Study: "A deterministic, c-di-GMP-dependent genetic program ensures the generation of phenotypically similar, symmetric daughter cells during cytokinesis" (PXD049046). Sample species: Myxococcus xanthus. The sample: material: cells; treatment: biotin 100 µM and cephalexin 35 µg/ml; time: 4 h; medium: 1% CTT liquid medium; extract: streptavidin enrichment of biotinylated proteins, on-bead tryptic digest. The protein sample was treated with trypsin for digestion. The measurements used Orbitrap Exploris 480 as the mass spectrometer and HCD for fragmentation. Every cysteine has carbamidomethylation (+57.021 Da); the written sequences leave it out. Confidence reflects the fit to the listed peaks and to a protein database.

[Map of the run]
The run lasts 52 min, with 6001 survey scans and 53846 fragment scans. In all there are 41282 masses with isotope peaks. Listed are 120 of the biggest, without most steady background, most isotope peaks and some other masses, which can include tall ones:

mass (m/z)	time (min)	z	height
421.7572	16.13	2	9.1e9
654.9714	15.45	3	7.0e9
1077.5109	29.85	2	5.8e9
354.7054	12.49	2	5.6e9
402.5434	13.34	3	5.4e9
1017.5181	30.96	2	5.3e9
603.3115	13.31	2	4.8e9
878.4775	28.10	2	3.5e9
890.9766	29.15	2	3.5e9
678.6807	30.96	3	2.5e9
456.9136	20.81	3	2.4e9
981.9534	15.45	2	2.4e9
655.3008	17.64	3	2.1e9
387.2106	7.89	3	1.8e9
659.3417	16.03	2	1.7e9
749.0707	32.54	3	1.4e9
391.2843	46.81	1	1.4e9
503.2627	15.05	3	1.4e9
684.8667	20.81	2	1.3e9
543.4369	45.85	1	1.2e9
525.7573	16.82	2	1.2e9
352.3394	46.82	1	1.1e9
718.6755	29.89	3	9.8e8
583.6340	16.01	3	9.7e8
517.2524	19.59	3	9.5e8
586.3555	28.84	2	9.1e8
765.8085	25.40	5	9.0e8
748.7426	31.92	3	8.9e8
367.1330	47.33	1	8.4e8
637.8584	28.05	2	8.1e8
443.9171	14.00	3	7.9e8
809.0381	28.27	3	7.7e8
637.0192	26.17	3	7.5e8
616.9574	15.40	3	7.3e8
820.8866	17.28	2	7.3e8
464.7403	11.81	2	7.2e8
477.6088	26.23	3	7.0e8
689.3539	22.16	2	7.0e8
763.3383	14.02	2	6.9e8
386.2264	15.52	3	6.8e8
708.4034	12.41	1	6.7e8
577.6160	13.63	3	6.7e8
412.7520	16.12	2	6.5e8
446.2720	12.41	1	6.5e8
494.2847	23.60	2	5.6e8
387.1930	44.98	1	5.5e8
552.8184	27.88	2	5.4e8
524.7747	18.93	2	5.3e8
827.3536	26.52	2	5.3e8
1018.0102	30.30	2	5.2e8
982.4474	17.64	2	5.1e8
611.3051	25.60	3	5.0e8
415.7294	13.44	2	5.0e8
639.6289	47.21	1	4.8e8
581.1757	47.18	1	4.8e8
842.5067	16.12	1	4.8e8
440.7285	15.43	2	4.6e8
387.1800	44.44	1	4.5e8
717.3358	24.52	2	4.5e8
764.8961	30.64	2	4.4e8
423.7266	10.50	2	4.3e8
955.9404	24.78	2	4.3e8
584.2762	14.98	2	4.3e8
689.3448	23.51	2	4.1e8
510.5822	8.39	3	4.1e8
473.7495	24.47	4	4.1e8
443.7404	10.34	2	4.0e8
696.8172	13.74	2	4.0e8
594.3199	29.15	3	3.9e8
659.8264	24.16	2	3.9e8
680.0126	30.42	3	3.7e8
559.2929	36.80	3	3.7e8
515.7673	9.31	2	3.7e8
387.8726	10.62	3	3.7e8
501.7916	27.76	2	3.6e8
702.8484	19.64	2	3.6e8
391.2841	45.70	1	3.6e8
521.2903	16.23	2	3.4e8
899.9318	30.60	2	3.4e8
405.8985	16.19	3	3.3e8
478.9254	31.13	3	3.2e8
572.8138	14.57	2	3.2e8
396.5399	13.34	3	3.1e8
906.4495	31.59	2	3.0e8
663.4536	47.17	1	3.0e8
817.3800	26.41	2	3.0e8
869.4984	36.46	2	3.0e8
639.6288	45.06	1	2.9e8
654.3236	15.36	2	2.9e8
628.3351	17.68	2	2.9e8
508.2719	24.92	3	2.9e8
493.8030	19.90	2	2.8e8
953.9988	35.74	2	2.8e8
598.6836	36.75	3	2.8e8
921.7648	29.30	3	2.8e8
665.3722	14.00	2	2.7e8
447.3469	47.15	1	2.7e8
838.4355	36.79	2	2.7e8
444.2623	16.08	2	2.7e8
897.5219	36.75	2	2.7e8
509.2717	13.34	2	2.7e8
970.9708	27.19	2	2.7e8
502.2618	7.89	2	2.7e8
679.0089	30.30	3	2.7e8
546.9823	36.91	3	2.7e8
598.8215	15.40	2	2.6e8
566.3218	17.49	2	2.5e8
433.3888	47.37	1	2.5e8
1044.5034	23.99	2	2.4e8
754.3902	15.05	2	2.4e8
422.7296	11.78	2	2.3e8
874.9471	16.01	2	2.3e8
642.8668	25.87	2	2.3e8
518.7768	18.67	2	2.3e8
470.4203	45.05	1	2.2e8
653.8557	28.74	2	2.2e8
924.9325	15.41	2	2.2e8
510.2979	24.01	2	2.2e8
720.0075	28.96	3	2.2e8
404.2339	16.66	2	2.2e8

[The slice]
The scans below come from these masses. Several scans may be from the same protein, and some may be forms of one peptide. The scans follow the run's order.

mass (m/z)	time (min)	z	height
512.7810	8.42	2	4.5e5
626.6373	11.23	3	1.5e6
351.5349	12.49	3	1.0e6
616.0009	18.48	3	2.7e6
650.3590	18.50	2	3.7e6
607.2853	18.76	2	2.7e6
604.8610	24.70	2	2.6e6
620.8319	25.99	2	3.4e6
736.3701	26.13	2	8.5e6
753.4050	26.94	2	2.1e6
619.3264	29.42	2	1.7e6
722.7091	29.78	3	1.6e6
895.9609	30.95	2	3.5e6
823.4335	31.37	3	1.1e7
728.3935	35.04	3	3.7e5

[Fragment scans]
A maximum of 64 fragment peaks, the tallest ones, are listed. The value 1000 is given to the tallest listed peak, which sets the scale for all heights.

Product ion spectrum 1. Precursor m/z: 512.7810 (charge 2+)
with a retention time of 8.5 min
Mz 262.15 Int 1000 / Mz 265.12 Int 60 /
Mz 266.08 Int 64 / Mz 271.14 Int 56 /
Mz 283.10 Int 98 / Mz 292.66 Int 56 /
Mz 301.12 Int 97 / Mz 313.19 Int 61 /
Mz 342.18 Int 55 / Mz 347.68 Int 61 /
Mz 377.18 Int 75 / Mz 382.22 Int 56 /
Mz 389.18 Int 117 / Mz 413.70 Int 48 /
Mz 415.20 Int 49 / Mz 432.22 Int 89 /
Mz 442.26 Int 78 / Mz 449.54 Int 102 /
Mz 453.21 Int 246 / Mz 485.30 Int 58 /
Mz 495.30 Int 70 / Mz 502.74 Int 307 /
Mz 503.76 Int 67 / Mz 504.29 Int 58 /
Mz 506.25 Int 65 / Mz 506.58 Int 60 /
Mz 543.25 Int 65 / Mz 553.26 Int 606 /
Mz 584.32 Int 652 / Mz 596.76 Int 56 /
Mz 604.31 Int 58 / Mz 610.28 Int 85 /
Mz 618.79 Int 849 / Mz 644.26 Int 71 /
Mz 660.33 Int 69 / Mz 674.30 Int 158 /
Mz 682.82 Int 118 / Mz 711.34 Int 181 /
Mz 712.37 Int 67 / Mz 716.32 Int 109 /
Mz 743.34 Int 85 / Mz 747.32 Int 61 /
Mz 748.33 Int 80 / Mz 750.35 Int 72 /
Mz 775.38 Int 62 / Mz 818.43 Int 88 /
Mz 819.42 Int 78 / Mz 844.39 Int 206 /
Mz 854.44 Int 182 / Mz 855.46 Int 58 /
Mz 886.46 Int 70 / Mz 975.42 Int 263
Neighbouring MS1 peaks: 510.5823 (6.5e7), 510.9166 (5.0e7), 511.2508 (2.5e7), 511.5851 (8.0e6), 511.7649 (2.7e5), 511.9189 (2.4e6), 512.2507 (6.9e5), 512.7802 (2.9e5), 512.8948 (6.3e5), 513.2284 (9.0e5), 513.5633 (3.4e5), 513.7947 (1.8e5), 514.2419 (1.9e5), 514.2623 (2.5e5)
Matched peaks: y6 584.32, y9 854.44, y7 712.37, b4 313.19, y7-H2O^2+ 347.68, y6^2+ 292.66
Assignment: AVAAQPGPSAR
P(correct): 55%
From: Peptide synthetase (MXAN_4405, Q1D446), if the peptide is right

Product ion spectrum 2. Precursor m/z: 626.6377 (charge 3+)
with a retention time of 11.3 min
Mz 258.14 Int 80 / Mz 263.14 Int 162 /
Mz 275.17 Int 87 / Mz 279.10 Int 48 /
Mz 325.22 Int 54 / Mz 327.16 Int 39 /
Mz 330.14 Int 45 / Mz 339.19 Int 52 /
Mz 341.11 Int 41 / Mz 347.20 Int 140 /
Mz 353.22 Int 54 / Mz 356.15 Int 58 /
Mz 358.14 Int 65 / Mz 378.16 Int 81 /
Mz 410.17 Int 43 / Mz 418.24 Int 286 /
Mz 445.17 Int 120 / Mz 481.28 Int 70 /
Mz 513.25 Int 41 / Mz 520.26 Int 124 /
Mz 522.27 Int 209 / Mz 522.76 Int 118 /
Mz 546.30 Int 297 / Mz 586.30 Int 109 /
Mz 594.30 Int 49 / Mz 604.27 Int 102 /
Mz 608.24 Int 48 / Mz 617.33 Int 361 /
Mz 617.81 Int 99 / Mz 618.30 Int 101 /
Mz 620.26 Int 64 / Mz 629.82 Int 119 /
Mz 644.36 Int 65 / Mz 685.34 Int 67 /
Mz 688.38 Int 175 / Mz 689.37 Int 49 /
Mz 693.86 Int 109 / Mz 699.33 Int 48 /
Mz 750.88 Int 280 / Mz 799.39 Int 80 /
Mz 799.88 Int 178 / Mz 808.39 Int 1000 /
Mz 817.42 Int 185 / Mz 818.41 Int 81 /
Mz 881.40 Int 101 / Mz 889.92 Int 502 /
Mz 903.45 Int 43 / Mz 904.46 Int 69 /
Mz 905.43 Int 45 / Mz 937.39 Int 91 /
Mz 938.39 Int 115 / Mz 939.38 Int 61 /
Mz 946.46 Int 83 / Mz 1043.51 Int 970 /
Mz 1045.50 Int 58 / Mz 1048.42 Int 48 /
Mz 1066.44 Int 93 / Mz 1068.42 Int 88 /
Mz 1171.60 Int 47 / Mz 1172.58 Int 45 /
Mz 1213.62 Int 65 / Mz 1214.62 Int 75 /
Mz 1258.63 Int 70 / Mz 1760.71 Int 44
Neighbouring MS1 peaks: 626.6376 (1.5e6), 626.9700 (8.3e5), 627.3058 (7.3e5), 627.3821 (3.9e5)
Matched peaks: y15^2+ 808.39, y10 1043.51, y16^2+ 889.92, y6 617.33, y5 546.30, y4 418.24, y14^2+ 750.88, y10^2+ 522.27, y8 817.42, y15-NH3^2+ 799.88, y7 688.38, b2 263.14, y3 347.20, internal DNQS 445.17, y12^2+ 629.82, y11^2+ 586.30, y13^2+ 693.86, y16-NH3^2+ 881.40, y9 946.46, b3 378.16, y8-H2O 799.39, y12 1258.63, y13-NH3^2+ 685.34, internal DNQ 358.14, b5 620.26, internal PEE 356.15, internal YD 279.10, y11 1171.60, y10-H2O^2+ 513.25
Assignment: VYDNQSKPEEAAQAATR
P(correct): 99%
From: ABC transporter substrate-binding protein (HNV28_07330, A0A7Y4IF47)

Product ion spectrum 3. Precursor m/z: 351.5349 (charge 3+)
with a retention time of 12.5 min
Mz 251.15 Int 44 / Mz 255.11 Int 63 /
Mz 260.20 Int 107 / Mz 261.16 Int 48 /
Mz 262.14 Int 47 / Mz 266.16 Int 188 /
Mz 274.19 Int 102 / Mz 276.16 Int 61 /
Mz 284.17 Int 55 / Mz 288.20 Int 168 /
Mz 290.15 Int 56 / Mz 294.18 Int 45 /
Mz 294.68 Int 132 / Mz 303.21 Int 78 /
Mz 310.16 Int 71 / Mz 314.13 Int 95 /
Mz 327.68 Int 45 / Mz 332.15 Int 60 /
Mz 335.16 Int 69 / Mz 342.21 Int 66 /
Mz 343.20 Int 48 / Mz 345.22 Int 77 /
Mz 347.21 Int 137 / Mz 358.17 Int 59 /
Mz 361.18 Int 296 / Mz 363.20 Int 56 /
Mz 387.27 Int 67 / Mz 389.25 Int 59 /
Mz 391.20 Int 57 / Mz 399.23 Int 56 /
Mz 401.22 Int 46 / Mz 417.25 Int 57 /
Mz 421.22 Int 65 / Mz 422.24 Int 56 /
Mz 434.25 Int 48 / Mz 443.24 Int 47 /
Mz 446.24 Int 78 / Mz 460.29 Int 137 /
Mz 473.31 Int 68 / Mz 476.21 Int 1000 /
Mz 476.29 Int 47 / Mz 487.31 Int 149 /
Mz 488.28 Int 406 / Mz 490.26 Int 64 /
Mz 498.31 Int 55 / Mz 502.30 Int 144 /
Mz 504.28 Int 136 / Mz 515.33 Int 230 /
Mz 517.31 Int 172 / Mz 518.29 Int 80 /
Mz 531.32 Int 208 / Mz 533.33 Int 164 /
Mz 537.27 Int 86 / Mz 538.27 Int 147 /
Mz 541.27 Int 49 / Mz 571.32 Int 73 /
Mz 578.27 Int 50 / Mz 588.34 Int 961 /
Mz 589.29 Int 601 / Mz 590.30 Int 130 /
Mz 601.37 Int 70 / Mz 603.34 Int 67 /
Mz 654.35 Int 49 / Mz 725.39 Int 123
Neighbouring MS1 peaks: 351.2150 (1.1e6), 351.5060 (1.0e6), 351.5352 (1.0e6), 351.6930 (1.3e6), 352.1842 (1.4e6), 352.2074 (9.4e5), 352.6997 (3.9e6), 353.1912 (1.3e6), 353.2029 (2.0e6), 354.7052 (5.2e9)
Matched peaks: y2-H2O 266.16, y6 725.39, y6^2+ 363.20, y2 284.17, y4 541.27, y5 654.35, y5^2+ 327.68
Assignment: AIAAALQEHK via the M+1 peak
P(correct): 55%
From: Peptide synthetase (MXAN_4405, Q1D446), if the peptide is right

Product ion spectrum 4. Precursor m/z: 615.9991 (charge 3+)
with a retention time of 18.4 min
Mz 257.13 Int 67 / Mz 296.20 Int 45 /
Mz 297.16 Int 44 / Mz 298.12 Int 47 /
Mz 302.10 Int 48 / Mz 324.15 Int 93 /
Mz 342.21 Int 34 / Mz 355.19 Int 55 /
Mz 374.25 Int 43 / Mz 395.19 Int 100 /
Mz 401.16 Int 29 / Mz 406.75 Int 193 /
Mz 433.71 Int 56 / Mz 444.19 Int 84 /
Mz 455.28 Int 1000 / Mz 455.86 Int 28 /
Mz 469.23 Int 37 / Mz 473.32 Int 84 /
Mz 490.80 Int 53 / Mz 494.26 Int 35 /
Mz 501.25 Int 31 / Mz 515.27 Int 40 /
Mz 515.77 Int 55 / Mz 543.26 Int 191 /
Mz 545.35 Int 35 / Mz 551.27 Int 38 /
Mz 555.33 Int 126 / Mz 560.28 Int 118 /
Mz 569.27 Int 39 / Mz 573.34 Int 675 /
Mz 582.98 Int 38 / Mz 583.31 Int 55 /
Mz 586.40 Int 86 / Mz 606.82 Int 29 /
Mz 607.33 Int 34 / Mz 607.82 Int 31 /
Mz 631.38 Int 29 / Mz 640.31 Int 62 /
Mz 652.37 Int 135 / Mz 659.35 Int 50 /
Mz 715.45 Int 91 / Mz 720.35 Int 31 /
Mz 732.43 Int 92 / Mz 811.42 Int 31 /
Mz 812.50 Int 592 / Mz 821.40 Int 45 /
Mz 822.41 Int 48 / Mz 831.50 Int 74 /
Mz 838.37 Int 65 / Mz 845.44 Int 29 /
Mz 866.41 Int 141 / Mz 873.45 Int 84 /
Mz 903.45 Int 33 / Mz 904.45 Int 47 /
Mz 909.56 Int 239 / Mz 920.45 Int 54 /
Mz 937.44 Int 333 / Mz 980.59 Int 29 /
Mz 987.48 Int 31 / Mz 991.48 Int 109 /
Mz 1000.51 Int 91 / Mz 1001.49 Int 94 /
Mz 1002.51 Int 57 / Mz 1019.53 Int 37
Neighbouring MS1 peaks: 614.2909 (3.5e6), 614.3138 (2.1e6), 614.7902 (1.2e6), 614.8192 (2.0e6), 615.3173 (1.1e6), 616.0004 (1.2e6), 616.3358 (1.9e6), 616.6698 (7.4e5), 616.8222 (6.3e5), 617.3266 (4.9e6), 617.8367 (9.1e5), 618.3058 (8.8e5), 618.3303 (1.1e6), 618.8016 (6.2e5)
Matched peaks: y8^2+ 455.28, y7 812.50, b9 937.44, y8 909.56, y7^2+ 406.75, b5 543.26, b8 866.41, y12^2+ 652.37, y10^2+ 555.33, internal PPEA 395.19, internal PPE 324.15, y6 715.45, y5 586.40, internal PAQM[+15.9949] 444.19, b9-CH4SO 873.45, y4 473.32, b6 640.31, y16^3+ isotope 583.31, y9^2+ 490.80, internal PAQ 297.16, y3 374.25, a5 515.27, y16^3+ 582.98, y9 980.59
Assignment: VPAQM[+15.9949]PPEAPPELVAKR
P(correct): 98%
From: Uncharacterized protein (MXAN_2454, Q1D9J9)

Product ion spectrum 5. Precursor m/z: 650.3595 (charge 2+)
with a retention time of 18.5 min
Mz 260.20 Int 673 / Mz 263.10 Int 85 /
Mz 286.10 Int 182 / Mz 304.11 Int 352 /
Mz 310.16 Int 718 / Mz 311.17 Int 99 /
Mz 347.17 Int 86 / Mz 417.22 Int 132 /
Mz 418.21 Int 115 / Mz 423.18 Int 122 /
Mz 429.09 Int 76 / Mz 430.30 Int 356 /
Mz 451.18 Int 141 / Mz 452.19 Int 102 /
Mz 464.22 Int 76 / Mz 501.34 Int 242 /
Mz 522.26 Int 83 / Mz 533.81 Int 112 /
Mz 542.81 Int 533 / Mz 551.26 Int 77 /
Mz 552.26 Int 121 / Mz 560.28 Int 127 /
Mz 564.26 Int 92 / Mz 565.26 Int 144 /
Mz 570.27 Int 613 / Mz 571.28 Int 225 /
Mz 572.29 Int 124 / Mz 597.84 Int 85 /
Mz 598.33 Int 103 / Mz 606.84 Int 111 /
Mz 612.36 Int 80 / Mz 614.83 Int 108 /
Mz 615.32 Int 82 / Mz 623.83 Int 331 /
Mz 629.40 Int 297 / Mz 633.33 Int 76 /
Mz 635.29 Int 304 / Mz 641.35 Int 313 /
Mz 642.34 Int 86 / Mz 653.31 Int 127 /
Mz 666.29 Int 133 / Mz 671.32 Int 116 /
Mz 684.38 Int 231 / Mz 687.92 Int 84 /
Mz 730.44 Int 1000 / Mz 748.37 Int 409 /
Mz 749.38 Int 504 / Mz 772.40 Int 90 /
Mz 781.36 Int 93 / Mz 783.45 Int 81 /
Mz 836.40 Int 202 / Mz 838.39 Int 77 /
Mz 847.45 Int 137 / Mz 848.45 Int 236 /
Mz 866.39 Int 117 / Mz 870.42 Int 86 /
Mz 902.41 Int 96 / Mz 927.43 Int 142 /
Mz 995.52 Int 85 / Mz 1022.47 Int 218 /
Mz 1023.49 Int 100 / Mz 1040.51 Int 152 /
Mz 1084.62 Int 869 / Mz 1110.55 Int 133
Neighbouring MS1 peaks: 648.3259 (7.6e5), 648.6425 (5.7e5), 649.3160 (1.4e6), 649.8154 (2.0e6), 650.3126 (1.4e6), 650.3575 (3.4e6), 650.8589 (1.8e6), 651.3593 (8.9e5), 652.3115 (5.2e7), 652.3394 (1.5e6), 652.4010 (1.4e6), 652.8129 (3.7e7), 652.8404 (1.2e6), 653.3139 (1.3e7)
Matched peaks: y7 730.44, y8 1084.62, y2 260.20, b3 570.27, y8^2+ 542.81, y4 430.30, parent-H2O^2+ 641.35, y6 629.40, y5 501.34, b8 1040.51, b7 927.43, b4-H2O 653.31, b3-H2O 552.26, b4 671.32, y8-H2O^2+ 533.81, y9^2+ 606.84, y9-NH3^2+ 598.33, b8-NH3 1023.49, b5-H2O 781.36, b6 870.42, y9-H2O^2+ 597.84, b7^2+ 464.22
Assignment: SQK[+226.0776]TQAGILK
P(correct): 90%
From: Serine/threonine protein kinase (MXAN_4700, Q1D3A7)

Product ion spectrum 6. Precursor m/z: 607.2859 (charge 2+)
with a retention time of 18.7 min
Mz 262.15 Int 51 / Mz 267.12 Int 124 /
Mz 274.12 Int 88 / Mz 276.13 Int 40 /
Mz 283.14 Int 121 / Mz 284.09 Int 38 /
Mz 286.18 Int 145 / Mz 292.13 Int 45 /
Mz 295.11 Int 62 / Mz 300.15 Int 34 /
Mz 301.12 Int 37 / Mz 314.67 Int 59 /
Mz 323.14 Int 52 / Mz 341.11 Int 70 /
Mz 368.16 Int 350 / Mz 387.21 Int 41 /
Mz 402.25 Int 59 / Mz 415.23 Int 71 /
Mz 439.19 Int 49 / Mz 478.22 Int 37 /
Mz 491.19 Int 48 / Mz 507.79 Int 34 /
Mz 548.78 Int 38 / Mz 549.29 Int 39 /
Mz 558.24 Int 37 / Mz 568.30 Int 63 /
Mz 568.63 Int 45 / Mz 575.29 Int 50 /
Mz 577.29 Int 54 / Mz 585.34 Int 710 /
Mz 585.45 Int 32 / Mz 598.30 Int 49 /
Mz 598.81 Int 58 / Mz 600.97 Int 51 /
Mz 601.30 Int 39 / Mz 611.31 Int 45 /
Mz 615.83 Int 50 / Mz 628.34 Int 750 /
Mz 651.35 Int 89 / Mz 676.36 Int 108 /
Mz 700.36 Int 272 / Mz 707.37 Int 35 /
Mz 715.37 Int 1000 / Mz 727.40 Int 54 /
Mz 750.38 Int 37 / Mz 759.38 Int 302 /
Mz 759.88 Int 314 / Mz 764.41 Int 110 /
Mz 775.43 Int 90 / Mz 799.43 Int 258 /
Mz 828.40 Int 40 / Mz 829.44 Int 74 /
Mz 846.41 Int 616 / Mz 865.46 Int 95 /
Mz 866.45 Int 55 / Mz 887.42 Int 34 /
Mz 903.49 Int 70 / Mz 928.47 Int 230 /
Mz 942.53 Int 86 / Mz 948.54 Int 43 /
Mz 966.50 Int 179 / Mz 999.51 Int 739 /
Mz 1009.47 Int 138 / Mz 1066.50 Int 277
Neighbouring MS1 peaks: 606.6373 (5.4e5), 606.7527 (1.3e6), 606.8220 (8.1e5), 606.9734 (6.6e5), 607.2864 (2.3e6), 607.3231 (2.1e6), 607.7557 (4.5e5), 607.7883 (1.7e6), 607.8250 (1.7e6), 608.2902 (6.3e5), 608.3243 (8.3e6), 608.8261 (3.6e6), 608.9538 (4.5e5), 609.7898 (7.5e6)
Matched peaks: y6 715.37, y5 628.34, y7 846.41, b3 368.16, y9 1066.50, y8 1009.47, y5^2+ 314.67, y3 402.25, y7-H2O 828.40
Assignment: FGYMSPEQVR
P(correct): 99%
From: Serine/threonine protein kinase (MXAN_4700, Q1D3A7)

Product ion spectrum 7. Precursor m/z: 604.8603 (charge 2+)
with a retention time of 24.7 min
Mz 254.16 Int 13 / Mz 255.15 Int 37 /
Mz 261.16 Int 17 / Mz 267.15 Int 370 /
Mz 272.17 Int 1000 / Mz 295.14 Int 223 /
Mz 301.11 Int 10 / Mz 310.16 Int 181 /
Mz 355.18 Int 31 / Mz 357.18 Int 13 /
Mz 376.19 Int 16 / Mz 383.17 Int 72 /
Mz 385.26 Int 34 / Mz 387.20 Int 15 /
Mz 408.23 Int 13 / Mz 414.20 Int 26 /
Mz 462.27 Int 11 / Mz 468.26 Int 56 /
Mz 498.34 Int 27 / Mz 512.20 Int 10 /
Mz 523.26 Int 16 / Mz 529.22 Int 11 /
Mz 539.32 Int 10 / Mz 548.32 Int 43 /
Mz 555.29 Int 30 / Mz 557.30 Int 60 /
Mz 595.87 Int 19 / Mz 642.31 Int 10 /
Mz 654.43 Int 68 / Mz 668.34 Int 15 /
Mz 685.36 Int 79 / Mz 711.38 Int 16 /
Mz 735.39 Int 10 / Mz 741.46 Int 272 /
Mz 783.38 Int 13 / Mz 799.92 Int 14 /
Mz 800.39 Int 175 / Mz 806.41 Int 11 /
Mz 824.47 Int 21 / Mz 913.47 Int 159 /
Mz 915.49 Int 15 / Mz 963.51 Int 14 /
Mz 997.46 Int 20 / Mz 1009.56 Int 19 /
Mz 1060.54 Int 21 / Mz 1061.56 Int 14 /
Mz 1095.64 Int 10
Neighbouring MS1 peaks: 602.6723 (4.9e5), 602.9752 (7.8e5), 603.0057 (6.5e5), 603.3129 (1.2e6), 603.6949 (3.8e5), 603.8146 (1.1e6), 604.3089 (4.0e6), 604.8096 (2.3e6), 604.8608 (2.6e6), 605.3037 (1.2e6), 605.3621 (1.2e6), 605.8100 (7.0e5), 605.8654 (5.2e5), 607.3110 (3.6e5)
Matched peaks: y2 272.17, y7 741.46, y6 654.43, b2 468.26, y8^2+ 548.32, y2-NH3 255.15, y3 385.26, b3 555.29, y4 498.34, b6 824.47, b5 711.38, y2-H2O 254.16, y8-H2O^2+ 539.32, y8 1095.64
Assignment: LK[+226.0776]SGVIIPR
P(correct): 90%
From: Beta sliding clamp (dnaN, Q1DFQ6)

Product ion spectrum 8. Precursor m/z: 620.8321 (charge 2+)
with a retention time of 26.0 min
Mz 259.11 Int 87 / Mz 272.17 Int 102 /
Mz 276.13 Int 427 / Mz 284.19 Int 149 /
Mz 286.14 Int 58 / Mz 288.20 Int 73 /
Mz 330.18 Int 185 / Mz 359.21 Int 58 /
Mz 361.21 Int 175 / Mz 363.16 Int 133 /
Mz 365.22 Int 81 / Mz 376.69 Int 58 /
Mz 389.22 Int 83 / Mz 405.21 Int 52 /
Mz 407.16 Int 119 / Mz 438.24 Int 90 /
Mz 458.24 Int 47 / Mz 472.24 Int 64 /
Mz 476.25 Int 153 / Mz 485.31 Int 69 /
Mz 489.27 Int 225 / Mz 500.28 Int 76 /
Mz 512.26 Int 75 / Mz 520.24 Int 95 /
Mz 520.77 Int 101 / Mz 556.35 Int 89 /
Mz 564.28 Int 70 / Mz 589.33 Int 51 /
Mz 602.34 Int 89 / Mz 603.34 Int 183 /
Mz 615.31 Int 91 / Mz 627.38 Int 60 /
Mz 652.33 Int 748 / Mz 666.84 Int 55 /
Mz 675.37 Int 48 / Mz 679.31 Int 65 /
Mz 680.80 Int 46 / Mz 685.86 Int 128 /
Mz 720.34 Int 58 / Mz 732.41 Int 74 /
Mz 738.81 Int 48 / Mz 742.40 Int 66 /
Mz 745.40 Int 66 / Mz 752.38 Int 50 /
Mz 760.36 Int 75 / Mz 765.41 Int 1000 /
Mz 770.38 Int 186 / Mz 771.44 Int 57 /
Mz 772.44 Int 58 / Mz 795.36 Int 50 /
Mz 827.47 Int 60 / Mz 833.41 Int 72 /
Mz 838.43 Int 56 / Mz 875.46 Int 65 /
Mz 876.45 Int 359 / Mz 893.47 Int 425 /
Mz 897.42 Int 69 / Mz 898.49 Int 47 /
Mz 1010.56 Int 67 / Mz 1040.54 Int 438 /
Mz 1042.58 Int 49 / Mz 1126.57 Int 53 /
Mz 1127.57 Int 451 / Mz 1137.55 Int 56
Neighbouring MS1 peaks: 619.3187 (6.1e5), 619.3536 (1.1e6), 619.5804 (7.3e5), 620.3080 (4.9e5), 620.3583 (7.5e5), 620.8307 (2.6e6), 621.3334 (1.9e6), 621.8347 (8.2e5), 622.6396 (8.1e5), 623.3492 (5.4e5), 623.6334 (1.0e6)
Matched peaks: y6 765.41, y5 652.33, y9 1127.57, y8 1040.54, internal FQ 276.13, y7 893.47, y7-NH3 876.45, y4 489.27, b3-H2O 330.18, y3 361.21, b4 476.25, internal SFQ 363.16, internal YQD 407.16, y8^2+ 520.77, internal LYQD 520.24, y7-H2O^2+ 438.24, internal FQL 389.22, y8-NH3^2+ 512.26, y7-H2O 875.46, y4-NH3 472.24, internal QLY 405.21, b5 589.33, b4-H2O 458.24
Assignment: LSFQLYQDVK
P(correct): 99%
From: Uncharacterized protein (MXAN_2454, Q1D9J9)

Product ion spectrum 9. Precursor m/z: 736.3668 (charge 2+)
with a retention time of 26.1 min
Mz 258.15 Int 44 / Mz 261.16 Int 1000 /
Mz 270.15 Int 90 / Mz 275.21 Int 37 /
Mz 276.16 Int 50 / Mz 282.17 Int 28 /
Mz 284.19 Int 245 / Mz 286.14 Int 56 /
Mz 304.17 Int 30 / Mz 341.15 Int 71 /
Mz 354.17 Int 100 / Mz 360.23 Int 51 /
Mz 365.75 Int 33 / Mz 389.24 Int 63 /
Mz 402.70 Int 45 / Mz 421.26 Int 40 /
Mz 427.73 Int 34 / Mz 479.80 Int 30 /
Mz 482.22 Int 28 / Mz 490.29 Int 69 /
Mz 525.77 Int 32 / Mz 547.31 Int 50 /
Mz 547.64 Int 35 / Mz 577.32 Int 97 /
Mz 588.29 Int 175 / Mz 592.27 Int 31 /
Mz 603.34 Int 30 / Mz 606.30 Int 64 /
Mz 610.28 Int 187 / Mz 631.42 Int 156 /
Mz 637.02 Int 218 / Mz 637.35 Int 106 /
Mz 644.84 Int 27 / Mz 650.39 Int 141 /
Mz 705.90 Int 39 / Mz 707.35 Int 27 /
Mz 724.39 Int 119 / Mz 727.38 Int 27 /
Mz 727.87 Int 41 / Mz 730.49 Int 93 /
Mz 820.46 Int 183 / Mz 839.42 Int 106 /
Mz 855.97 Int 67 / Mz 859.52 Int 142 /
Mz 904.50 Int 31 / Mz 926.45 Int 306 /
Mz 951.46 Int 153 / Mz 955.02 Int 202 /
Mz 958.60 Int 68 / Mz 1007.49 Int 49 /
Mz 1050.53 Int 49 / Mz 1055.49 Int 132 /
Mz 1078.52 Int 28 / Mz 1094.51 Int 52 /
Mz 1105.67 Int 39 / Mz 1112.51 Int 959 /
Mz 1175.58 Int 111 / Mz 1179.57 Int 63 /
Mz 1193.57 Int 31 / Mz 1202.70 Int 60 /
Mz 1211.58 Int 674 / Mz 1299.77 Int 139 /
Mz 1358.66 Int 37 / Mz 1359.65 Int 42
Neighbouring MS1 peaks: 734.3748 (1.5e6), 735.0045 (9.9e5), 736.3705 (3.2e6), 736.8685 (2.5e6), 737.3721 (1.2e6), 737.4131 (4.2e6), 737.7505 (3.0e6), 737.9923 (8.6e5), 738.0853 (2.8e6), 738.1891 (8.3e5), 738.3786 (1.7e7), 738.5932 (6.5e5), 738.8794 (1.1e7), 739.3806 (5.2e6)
Matched peaks: b2 261.16, y10 1112.51, y11 1211.58, y8 926.45, y9 1055.49, y6 724.39, y7 839.42, y5 577.32, y4 490.29, y11^2+ 606.30, y3 389.24, internal VGE 286.14, y10-H2O 1094.51, b3 360.23, y2 276.16, y2-H2O 258.15, y12 isotope 1359.65, y12 1358.66, y11-H2O 1193.57, internal FVG 304.17
Assignment: LFVGESDFSTLEK
P(correct): 99%
From: Serine/threonine protein kinase (MXAN_4700, Q1D3A7)

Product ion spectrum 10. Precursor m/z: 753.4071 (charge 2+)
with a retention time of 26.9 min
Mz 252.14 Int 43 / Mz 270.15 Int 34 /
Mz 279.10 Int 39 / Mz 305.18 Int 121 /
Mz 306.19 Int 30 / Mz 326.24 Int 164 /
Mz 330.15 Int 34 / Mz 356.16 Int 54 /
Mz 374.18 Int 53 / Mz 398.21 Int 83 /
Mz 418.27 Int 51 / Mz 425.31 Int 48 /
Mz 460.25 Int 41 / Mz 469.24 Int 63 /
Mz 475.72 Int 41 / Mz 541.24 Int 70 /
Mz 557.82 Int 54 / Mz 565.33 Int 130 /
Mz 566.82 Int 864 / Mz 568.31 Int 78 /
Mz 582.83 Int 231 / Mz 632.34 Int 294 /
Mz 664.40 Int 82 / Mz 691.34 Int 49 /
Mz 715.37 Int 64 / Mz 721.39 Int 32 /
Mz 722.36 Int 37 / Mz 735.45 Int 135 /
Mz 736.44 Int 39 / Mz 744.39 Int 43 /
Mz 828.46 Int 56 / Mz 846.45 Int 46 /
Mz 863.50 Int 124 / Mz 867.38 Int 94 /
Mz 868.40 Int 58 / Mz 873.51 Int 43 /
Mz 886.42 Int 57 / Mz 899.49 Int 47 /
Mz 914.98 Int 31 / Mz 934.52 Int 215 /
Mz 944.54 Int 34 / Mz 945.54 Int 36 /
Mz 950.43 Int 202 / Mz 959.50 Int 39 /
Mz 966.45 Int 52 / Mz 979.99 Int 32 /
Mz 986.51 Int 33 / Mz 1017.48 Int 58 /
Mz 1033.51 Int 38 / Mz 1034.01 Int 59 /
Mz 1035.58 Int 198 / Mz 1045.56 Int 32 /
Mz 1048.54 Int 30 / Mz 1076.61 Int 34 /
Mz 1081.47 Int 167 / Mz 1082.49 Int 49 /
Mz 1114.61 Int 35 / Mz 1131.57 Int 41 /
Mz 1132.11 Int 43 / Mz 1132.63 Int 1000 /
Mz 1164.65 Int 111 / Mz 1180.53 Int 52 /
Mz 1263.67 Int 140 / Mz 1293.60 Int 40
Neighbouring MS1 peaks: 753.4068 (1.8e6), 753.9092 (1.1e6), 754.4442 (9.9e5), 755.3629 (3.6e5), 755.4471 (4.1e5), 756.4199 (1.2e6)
Matched peaks: y11 1132.63, y11^2+ 566.82, y12^2+ 632.34, y10 1035.58, y12 1263.67, y5 565.33, y8 863.50, y3 305.18, internal PTAQ 398.21, y6 664.40, internal PTAQAV 568.31, internal PTAQA 469.24, b3-H2O 356.16, y11-H2O^2+ 557.82, b3 374.18, y4 418.27, internal MPT 330.15
Assignment: EIMPTAQAVFIASK
P(correct): 99%
From: Serine/threonine protein kinase (MXAN_4700, Q1D3A7)
Probable co-eluting peptide: LVLVMPESM[+15.9949]SVER, charge 2, m/z 753.39; its peaks: b3 326.24, b4 425.31, y8 950.43, y9 1081.47, y10 1180.53

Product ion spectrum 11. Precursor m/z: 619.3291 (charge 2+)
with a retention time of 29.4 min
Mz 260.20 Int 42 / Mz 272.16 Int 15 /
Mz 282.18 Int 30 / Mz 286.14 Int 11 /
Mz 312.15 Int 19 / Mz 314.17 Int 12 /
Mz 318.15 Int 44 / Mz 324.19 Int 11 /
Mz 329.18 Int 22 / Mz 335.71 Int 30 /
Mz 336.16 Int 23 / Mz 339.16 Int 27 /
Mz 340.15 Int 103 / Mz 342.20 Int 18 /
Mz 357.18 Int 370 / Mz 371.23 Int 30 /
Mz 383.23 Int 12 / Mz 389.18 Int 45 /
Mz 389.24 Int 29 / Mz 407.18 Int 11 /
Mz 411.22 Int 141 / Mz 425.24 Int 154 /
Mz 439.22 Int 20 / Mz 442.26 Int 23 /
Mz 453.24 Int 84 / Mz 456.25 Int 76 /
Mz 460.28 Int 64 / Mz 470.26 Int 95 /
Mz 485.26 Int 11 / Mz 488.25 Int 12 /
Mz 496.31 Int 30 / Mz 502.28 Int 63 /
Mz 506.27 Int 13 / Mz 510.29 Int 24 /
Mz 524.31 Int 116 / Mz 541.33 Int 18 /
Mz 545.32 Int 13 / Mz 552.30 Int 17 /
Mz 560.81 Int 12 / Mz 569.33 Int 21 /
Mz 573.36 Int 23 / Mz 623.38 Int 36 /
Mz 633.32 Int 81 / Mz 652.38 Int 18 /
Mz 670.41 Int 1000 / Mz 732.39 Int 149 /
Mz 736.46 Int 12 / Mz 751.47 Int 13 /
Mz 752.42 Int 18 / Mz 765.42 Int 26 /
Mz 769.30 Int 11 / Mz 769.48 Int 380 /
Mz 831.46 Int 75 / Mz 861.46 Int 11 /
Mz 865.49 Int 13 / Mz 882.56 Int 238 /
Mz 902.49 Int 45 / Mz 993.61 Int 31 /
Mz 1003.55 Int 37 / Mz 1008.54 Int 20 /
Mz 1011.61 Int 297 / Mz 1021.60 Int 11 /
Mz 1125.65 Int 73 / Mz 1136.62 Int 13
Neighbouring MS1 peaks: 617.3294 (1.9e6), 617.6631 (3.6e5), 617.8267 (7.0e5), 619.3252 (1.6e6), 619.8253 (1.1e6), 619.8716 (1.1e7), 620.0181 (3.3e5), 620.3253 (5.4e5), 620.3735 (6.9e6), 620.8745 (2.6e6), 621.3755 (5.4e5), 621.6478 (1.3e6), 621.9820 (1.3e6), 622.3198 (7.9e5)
Matched peaks: y6 732.39, y5 633.32, y7 831.46, y4 502.28, y8 902.49, b4-H2O 389.18, b3-H2O 318.15, y9 1003.55, b3 336.16, b5 506.27, b5-H2O 488.25, y4-NH3 485.26
Assignment: SFTAVVMPMRV
P(correct): 90%
From: Beta sliding clamp (dnaN, Q1DFQ6)
Probable co-eluting peptide: LNELVPLAELK, charge 2, m/z 619.87; its peaks: y2 260.20, b3 357.18, y3 389.24, y4 460.28, b4 470.26, b5 569.33, y5 573.36, y6 670.41, y7 769.48, y8 882.56, y9 1011.61, y10 1125.65

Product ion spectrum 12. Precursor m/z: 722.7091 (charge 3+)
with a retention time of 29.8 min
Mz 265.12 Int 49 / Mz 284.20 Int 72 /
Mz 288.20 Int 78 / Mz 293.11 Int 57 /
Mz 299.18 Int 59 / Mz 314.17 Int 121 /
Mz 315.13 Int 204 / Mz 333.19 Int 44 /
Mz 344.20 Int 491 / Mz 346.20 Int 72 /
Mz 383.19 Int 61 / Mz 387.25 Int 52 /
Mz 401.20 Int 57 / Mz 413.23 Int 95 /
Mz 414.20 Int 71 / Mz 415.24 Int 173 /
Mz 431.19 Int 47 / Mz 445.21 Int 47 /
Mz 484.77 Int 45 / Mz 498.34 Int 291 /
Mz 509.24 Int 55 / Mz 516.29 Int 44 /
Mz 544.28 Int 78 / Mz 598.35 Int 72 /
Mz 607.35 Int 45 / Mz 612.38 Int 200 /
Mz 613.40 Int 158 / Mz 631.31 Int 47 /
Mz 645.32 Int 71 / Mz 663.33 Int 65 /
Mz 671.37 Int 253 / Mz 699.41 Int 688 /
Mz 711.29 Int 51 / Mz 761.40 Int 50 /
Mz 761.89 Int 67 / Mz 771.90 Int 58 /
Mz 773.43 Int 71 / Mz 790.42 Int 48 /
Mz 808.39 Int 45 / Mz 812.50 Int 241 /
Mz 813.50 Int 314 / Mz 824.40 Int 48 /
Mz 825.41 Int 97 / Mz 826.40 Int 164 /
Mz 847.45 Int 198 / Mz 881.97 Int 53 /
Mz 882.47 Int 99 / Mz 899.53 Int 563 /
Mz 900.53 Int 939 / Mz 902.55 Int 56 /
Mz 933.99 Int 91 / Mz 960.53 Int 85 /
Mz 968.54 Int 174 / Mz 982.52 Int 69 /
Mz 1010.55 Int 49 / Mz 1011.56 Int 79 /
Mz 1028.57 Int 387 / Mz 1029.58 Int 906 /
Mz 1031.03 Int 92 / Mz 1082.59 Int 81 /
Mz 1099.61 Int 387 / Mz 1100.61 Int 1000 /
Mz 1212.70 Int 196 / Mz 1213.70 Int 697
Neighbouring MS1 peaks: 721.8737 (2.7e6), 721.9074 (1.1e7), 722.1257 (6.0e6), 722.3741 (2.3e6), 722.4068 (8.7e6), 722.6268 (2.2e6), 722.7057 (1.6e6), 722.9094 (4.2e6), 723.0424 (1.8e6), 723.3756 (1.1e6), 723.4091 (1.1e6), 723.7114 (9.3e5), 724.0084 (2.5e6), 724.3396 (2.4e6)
Matched peaks: y6 671.37, b3 315.13, y9 968.54, y10 1082.59, b4 414.20, y14^2+ 771.90, y9^2+ 484.77
Assignment: NAEVPLPSEFNPSIPQGLEK
P(correct): 90%
From: Serine/threonine protein kinase (MXAN_4700, Q1D3A7)
Probable co-eluting peptide: MVLAESISNPLLR, charge 2, m/z 721.91; its peaks: y2 288.20, b3 344.20, b4 415.24, y4 498.34, b5 544.28, y5 612.38, b6 631.31, y6 699.41, y7 812.50, y8 899.53, y9 1028.57, y10 1099.61, y11 1212.70

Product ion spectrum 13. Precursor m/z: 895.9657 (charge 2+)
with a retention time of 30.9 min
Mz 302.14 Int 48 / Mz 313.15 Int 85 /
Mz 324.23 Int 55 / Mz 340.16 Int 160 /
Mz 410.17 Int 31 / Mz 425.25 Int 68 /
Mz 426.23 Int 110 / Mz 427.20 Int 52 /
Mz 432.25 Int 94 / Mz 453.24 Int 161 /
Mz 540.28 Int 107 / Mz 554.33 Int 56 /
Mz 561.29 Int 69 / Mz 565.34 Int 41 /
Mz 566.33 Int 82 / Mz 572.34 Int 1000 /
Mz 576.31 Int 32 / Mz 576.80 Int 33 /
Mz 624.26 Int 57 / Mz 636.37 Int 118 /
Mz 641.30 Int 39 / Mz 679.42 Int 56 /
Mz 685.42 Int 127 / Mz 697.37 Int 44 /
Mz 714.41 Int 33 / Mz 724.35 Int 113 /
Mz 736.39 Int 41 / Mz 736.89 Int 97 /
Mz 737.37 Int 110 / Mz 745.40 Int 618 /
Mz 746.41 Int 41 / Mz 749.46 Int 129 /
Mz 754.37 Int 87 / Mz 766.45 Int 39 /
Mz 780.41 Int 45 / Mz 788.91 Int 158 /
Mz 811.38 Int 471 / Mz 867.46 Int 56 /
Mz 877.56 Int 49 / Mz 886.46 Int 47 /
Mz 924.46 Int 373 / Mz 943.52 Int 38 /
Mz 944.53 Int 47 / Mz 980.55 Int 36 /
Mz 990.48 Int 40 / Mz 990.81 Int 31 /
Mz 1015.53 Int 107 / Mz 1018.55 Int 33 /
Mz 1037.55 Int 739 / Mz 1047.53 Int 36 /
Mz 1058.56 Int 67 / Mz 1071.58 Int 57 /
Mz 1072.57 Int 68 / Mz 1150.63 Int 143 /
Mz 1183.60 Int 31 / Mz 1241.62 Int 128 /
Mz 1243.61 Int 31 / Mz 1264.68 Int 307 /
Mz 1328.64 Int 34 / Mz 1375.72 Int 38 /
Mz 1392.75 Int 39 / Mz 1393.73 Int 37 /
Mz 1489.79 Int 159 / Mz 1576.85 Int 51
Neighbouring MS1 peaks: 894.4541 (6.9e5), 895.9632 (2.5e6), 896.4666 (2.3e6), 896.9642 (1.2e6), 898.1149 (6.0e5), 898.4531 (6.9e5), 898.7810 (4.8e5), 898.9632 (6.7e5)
Matched peaks: y9 1037.55, y13^2+ 745.40, y7 811.38, y8 924.46, y11 1264.68, internal PQNI 453.24, internal PQN 340.16, y13 1489.79, y14^2+ 788.91, y10 1150.63, y6 724.35, y13-NH3^2+ 736.89, y4 432.25, b7 754.37, internal SPQ 313.15, internal PQNIL 566.33, y5 561.29, b6-NH3 624.26, b8 867.46, internal SPQN 427.20, y14 1576.85, b3 302.14, y14-NH3^2+ 780.41, y13-H2O^2+ 736.39, b6 641.30, y12 1392.75, y12-NH3 1375.72, b9 980.55
Assignment: DVSPQNILISYEGEVK
P(correct): 99%
From: Serine/threonine protein kinase (MXAN_4700, Q1D3A7)

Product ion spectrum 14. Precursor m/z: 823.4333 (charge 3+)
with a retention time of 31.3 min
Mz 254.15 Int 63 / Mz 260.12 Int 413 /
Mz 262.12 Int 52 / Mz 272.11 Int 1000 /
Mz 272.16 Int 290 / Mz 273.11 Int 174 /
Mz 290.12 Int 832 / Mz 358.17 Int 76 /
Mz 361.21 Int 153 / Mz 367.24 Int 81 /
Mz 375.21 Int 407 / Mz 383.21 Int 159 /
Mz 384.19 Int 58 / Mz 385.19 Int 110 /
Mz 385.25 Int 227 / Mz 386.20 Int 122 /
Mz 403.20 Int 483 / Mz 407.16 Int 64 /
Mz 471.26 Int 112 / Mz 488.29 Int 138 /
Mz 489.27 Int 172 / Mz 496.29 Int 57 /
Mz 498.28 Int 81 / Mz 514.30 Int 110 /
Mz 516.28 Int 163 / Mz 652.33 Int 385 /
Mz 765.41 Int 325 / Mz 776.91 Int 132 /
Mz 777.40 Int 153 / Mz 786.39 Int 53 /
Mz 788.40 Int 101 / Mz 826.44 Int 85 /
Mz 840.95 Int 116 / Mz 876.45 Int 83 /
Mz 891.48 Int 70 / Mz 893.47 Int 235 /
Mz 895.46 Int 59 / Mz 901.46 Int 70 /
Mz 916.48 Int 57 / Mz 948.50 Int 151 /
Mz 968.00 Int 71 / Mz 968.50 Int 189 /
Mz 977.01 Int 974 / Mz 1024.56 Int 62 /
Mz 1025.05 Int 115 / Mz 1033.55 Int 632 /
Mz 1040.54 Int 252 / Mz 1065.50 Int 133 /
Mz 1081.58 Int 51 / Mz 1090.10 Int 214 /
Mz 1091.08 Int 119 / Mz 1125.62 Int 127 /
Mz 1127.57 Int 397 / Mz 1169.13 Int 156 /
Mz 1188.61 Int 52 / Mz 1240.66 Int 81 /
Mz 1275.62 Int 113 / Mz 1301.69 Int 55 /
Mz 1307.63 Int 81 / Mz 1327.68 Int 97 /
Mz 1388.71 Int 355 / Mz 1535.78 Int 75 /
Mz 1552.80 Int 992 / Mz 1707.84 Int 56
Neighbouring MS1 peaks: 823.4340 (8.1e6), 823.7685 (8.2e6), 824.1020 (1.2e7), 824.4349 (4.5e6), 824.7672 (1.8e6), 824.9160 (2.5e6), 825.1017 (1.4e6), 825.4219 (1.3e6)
Against scan 8, the neutral mass is about 1227.63 Da heavier. Shared peaks include that scan's y3, y4, y5, y6, y7, y8 and y9.
Matched peaks: b3-H2O 272.11, y14 1552.80, y18^2+ 977.01, b3 290.12, y19^2+ 1033.55, b4 403.20, a4 375.21, y9 1127.57, y5 652.33, y6 765.41, internal SAL 272.16, y8 1040.54, y7 893.47, internal SALL 385.25, y20^2+ 1090.10, y18-NH3^2+ 968.50, y4 489.27, b5 516.28, y6^2+ 383.21, y22^2+ 1169.13, y3 361.21, y17^2+ 948.50, a5 488.29, y14^2+ 776.91, y21^2+ 1125.62, y15^2+ 840.95, y19-NH3^2+ 1025.05, y4-H2O 471.26, b4-H2O 385.19, b8 788.40, y11 1327.68, y7-NH3 876.45, y10 1240.66, y14-NH3 1535.78, y18-H2O^2+ 968.00, y16^2+ 891.48, internal YQD 407.16, internal SAL-H2O 254.15, a3 262.12, y20-NH3^2+ 1081.58
Assignment: MSALLGNTKPGASLSFQLYQDVK
P(correct): 99%
From: Uncharacterized protein (MXAN_2454, Q1D9J9)

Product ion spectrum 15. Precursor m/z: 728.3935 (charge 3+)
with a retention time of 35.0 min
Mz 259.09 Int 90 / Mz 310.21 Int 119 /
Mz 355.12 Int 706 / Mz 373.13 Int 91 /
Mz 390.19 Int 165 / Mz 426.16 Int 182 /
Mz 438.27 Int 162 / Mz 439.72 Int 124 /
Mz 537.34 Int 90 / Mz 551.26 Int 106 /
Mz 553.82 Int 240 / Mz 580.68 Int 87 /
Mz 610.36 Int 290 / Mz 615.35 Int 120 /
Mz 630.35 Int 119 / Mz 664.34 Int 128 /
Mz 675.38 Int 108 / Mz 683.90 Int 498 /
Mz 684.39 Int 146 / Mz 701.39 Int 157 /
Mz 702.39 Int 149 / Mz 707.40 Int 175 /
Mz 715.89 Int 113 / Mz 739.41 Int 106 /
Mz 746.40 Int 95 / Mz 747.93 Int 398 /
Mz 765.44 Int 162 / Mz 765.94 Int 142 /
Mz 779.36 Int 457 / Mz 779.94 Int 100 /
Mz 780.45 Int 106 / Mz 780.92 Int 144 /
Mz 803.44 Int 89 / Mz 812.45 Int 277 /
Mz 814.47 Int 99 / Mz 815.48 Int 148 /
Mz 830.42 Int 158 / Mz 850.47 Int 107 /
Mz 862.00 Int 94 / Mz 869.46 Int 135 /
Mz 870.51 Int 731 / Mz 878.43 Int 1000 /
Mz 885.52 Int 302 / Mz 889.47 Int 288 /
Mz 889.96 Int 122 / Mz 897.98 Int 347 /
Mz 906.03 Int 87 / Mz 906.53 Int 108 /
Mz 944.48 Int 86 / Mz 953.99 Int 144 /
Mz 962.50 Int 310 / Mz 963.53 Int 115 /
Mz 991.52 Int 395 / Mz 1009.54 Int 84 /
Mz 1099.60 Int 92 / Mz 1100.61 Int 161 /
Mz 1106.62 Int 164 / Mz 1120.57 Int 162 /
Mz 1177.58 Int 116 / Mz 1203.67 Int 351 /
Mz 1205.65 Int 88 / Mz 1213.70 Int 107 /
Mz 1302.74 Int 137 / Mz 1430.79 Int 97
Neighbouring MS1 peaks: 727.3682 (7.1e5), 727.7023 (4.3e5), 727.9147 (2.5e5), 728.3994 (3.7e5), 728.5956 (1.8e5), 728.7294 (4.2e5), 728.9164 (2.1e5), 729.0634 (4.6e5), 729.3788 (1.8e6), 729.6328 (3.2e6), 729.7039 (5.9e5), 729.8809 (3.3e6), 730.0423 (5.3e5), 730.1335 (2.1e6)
Matched peaks: y16^2+ 870.51, b3-H2O 355.12, y11 1203.67, b9-H2O 962.50, b4-H2O 426.16, y13-NH3^2+ 707.40, y14^2+ 765.44, y12 1302.74, internal PLV 310.21, y13^2+ 715.89, y17^2+ isotope 906.53, y13 1430.79, y16-NH3^2+ 862.00, b3 373.13, b2 259.09, internal PLVQV 537.34, y17^2+ 906.03
Assignment: EENAPLVQVGGNTLLEMIKK
P(correct): 90%
From: Beta sliding clamp (dnaN, Q1DFQ6)

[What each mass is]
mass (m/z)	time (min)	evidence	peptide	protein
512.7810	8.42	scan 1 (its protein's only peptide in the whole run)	AVAAQPGPSAR (uncertain)	Peptide synthetase (Q1D446), if the peptide is right (rests on one peptide)
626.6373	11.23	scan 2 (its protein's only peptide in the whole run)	VYDNQSKPEEAAQAATR	ABC transporter substrate-binding protein (A0A7Y4IF47) (rests on one peptide)
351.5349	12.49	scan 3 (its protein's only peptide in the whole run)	AIAAALQEHK via the M+1 peak (uncertain)	Peptide synthetase (Q1D446), if the peptide is right (rests on one peptide)
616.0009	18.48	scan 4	VPAQM[+15.9949]PPEAPPELVAKR	Uncharacterized protein (Q1D9J9)
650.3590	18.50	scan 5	SQK[+226.0776]TQAGILK	Serine/threonine protein kinase (Q1D3A7)
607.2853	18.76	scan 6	FGYMSPEQVR	Serine/threonine protein kinase (Q1D3A7)
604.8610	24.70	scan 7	LK[+226.0776]SGVIIPR	dnaN
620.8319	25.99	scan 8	LSFQLYQDVK	Uncharacterized protein (Q1D9J9)
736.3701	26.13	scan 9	LFVGESDFSTLEK	Serine/threonine protein kinase (Q1D3A7)
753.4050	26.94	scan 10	EIMPTAQAVFIASK	Serine/threonine protein kinase (Q1D3A7)
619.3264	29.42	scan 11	SFTAVVMPMRV	dnaN
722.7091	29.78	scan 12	NAEVPLPSEFNPSIPQGLEK	Serine/threonine protein kinase (Q1D3A7)
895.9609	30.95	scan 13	DVSPQNILISYEGEVK	Serine/threonine protein kinase (Q1D3A7)
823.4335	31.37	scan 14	MSALLGNTKPGASLSFQLYQDVK	Uncharacterized protein (Q1D9J9)
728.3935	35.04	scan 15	EENAPLVQVGGNTLLEMIKK	dnaN

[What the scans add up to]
- Scans 4, 8 and 14: 3 peptides of Uncharacterized protein (MXAN_2454, Q1D9J9). These scans cover residues 10-26 and 51-73 of its 193 residues.
- Scans 5, 6, 9, 10, 12 and 13: 6 peptides of Serine/threonine protein kinase (MXAN_4700, Q1D3A7). These scans cover residues 110-123, 148-163, 176-185, 188-197, 223-235 and 238-257 of its 941 residues.
- Scans 7, 11 and 15: 3 peptides of Beta sliding clamp (dnaN, Q1DFQ6). These scans cover residues 121-140, 190-198 and 358-368 of its 368 residues.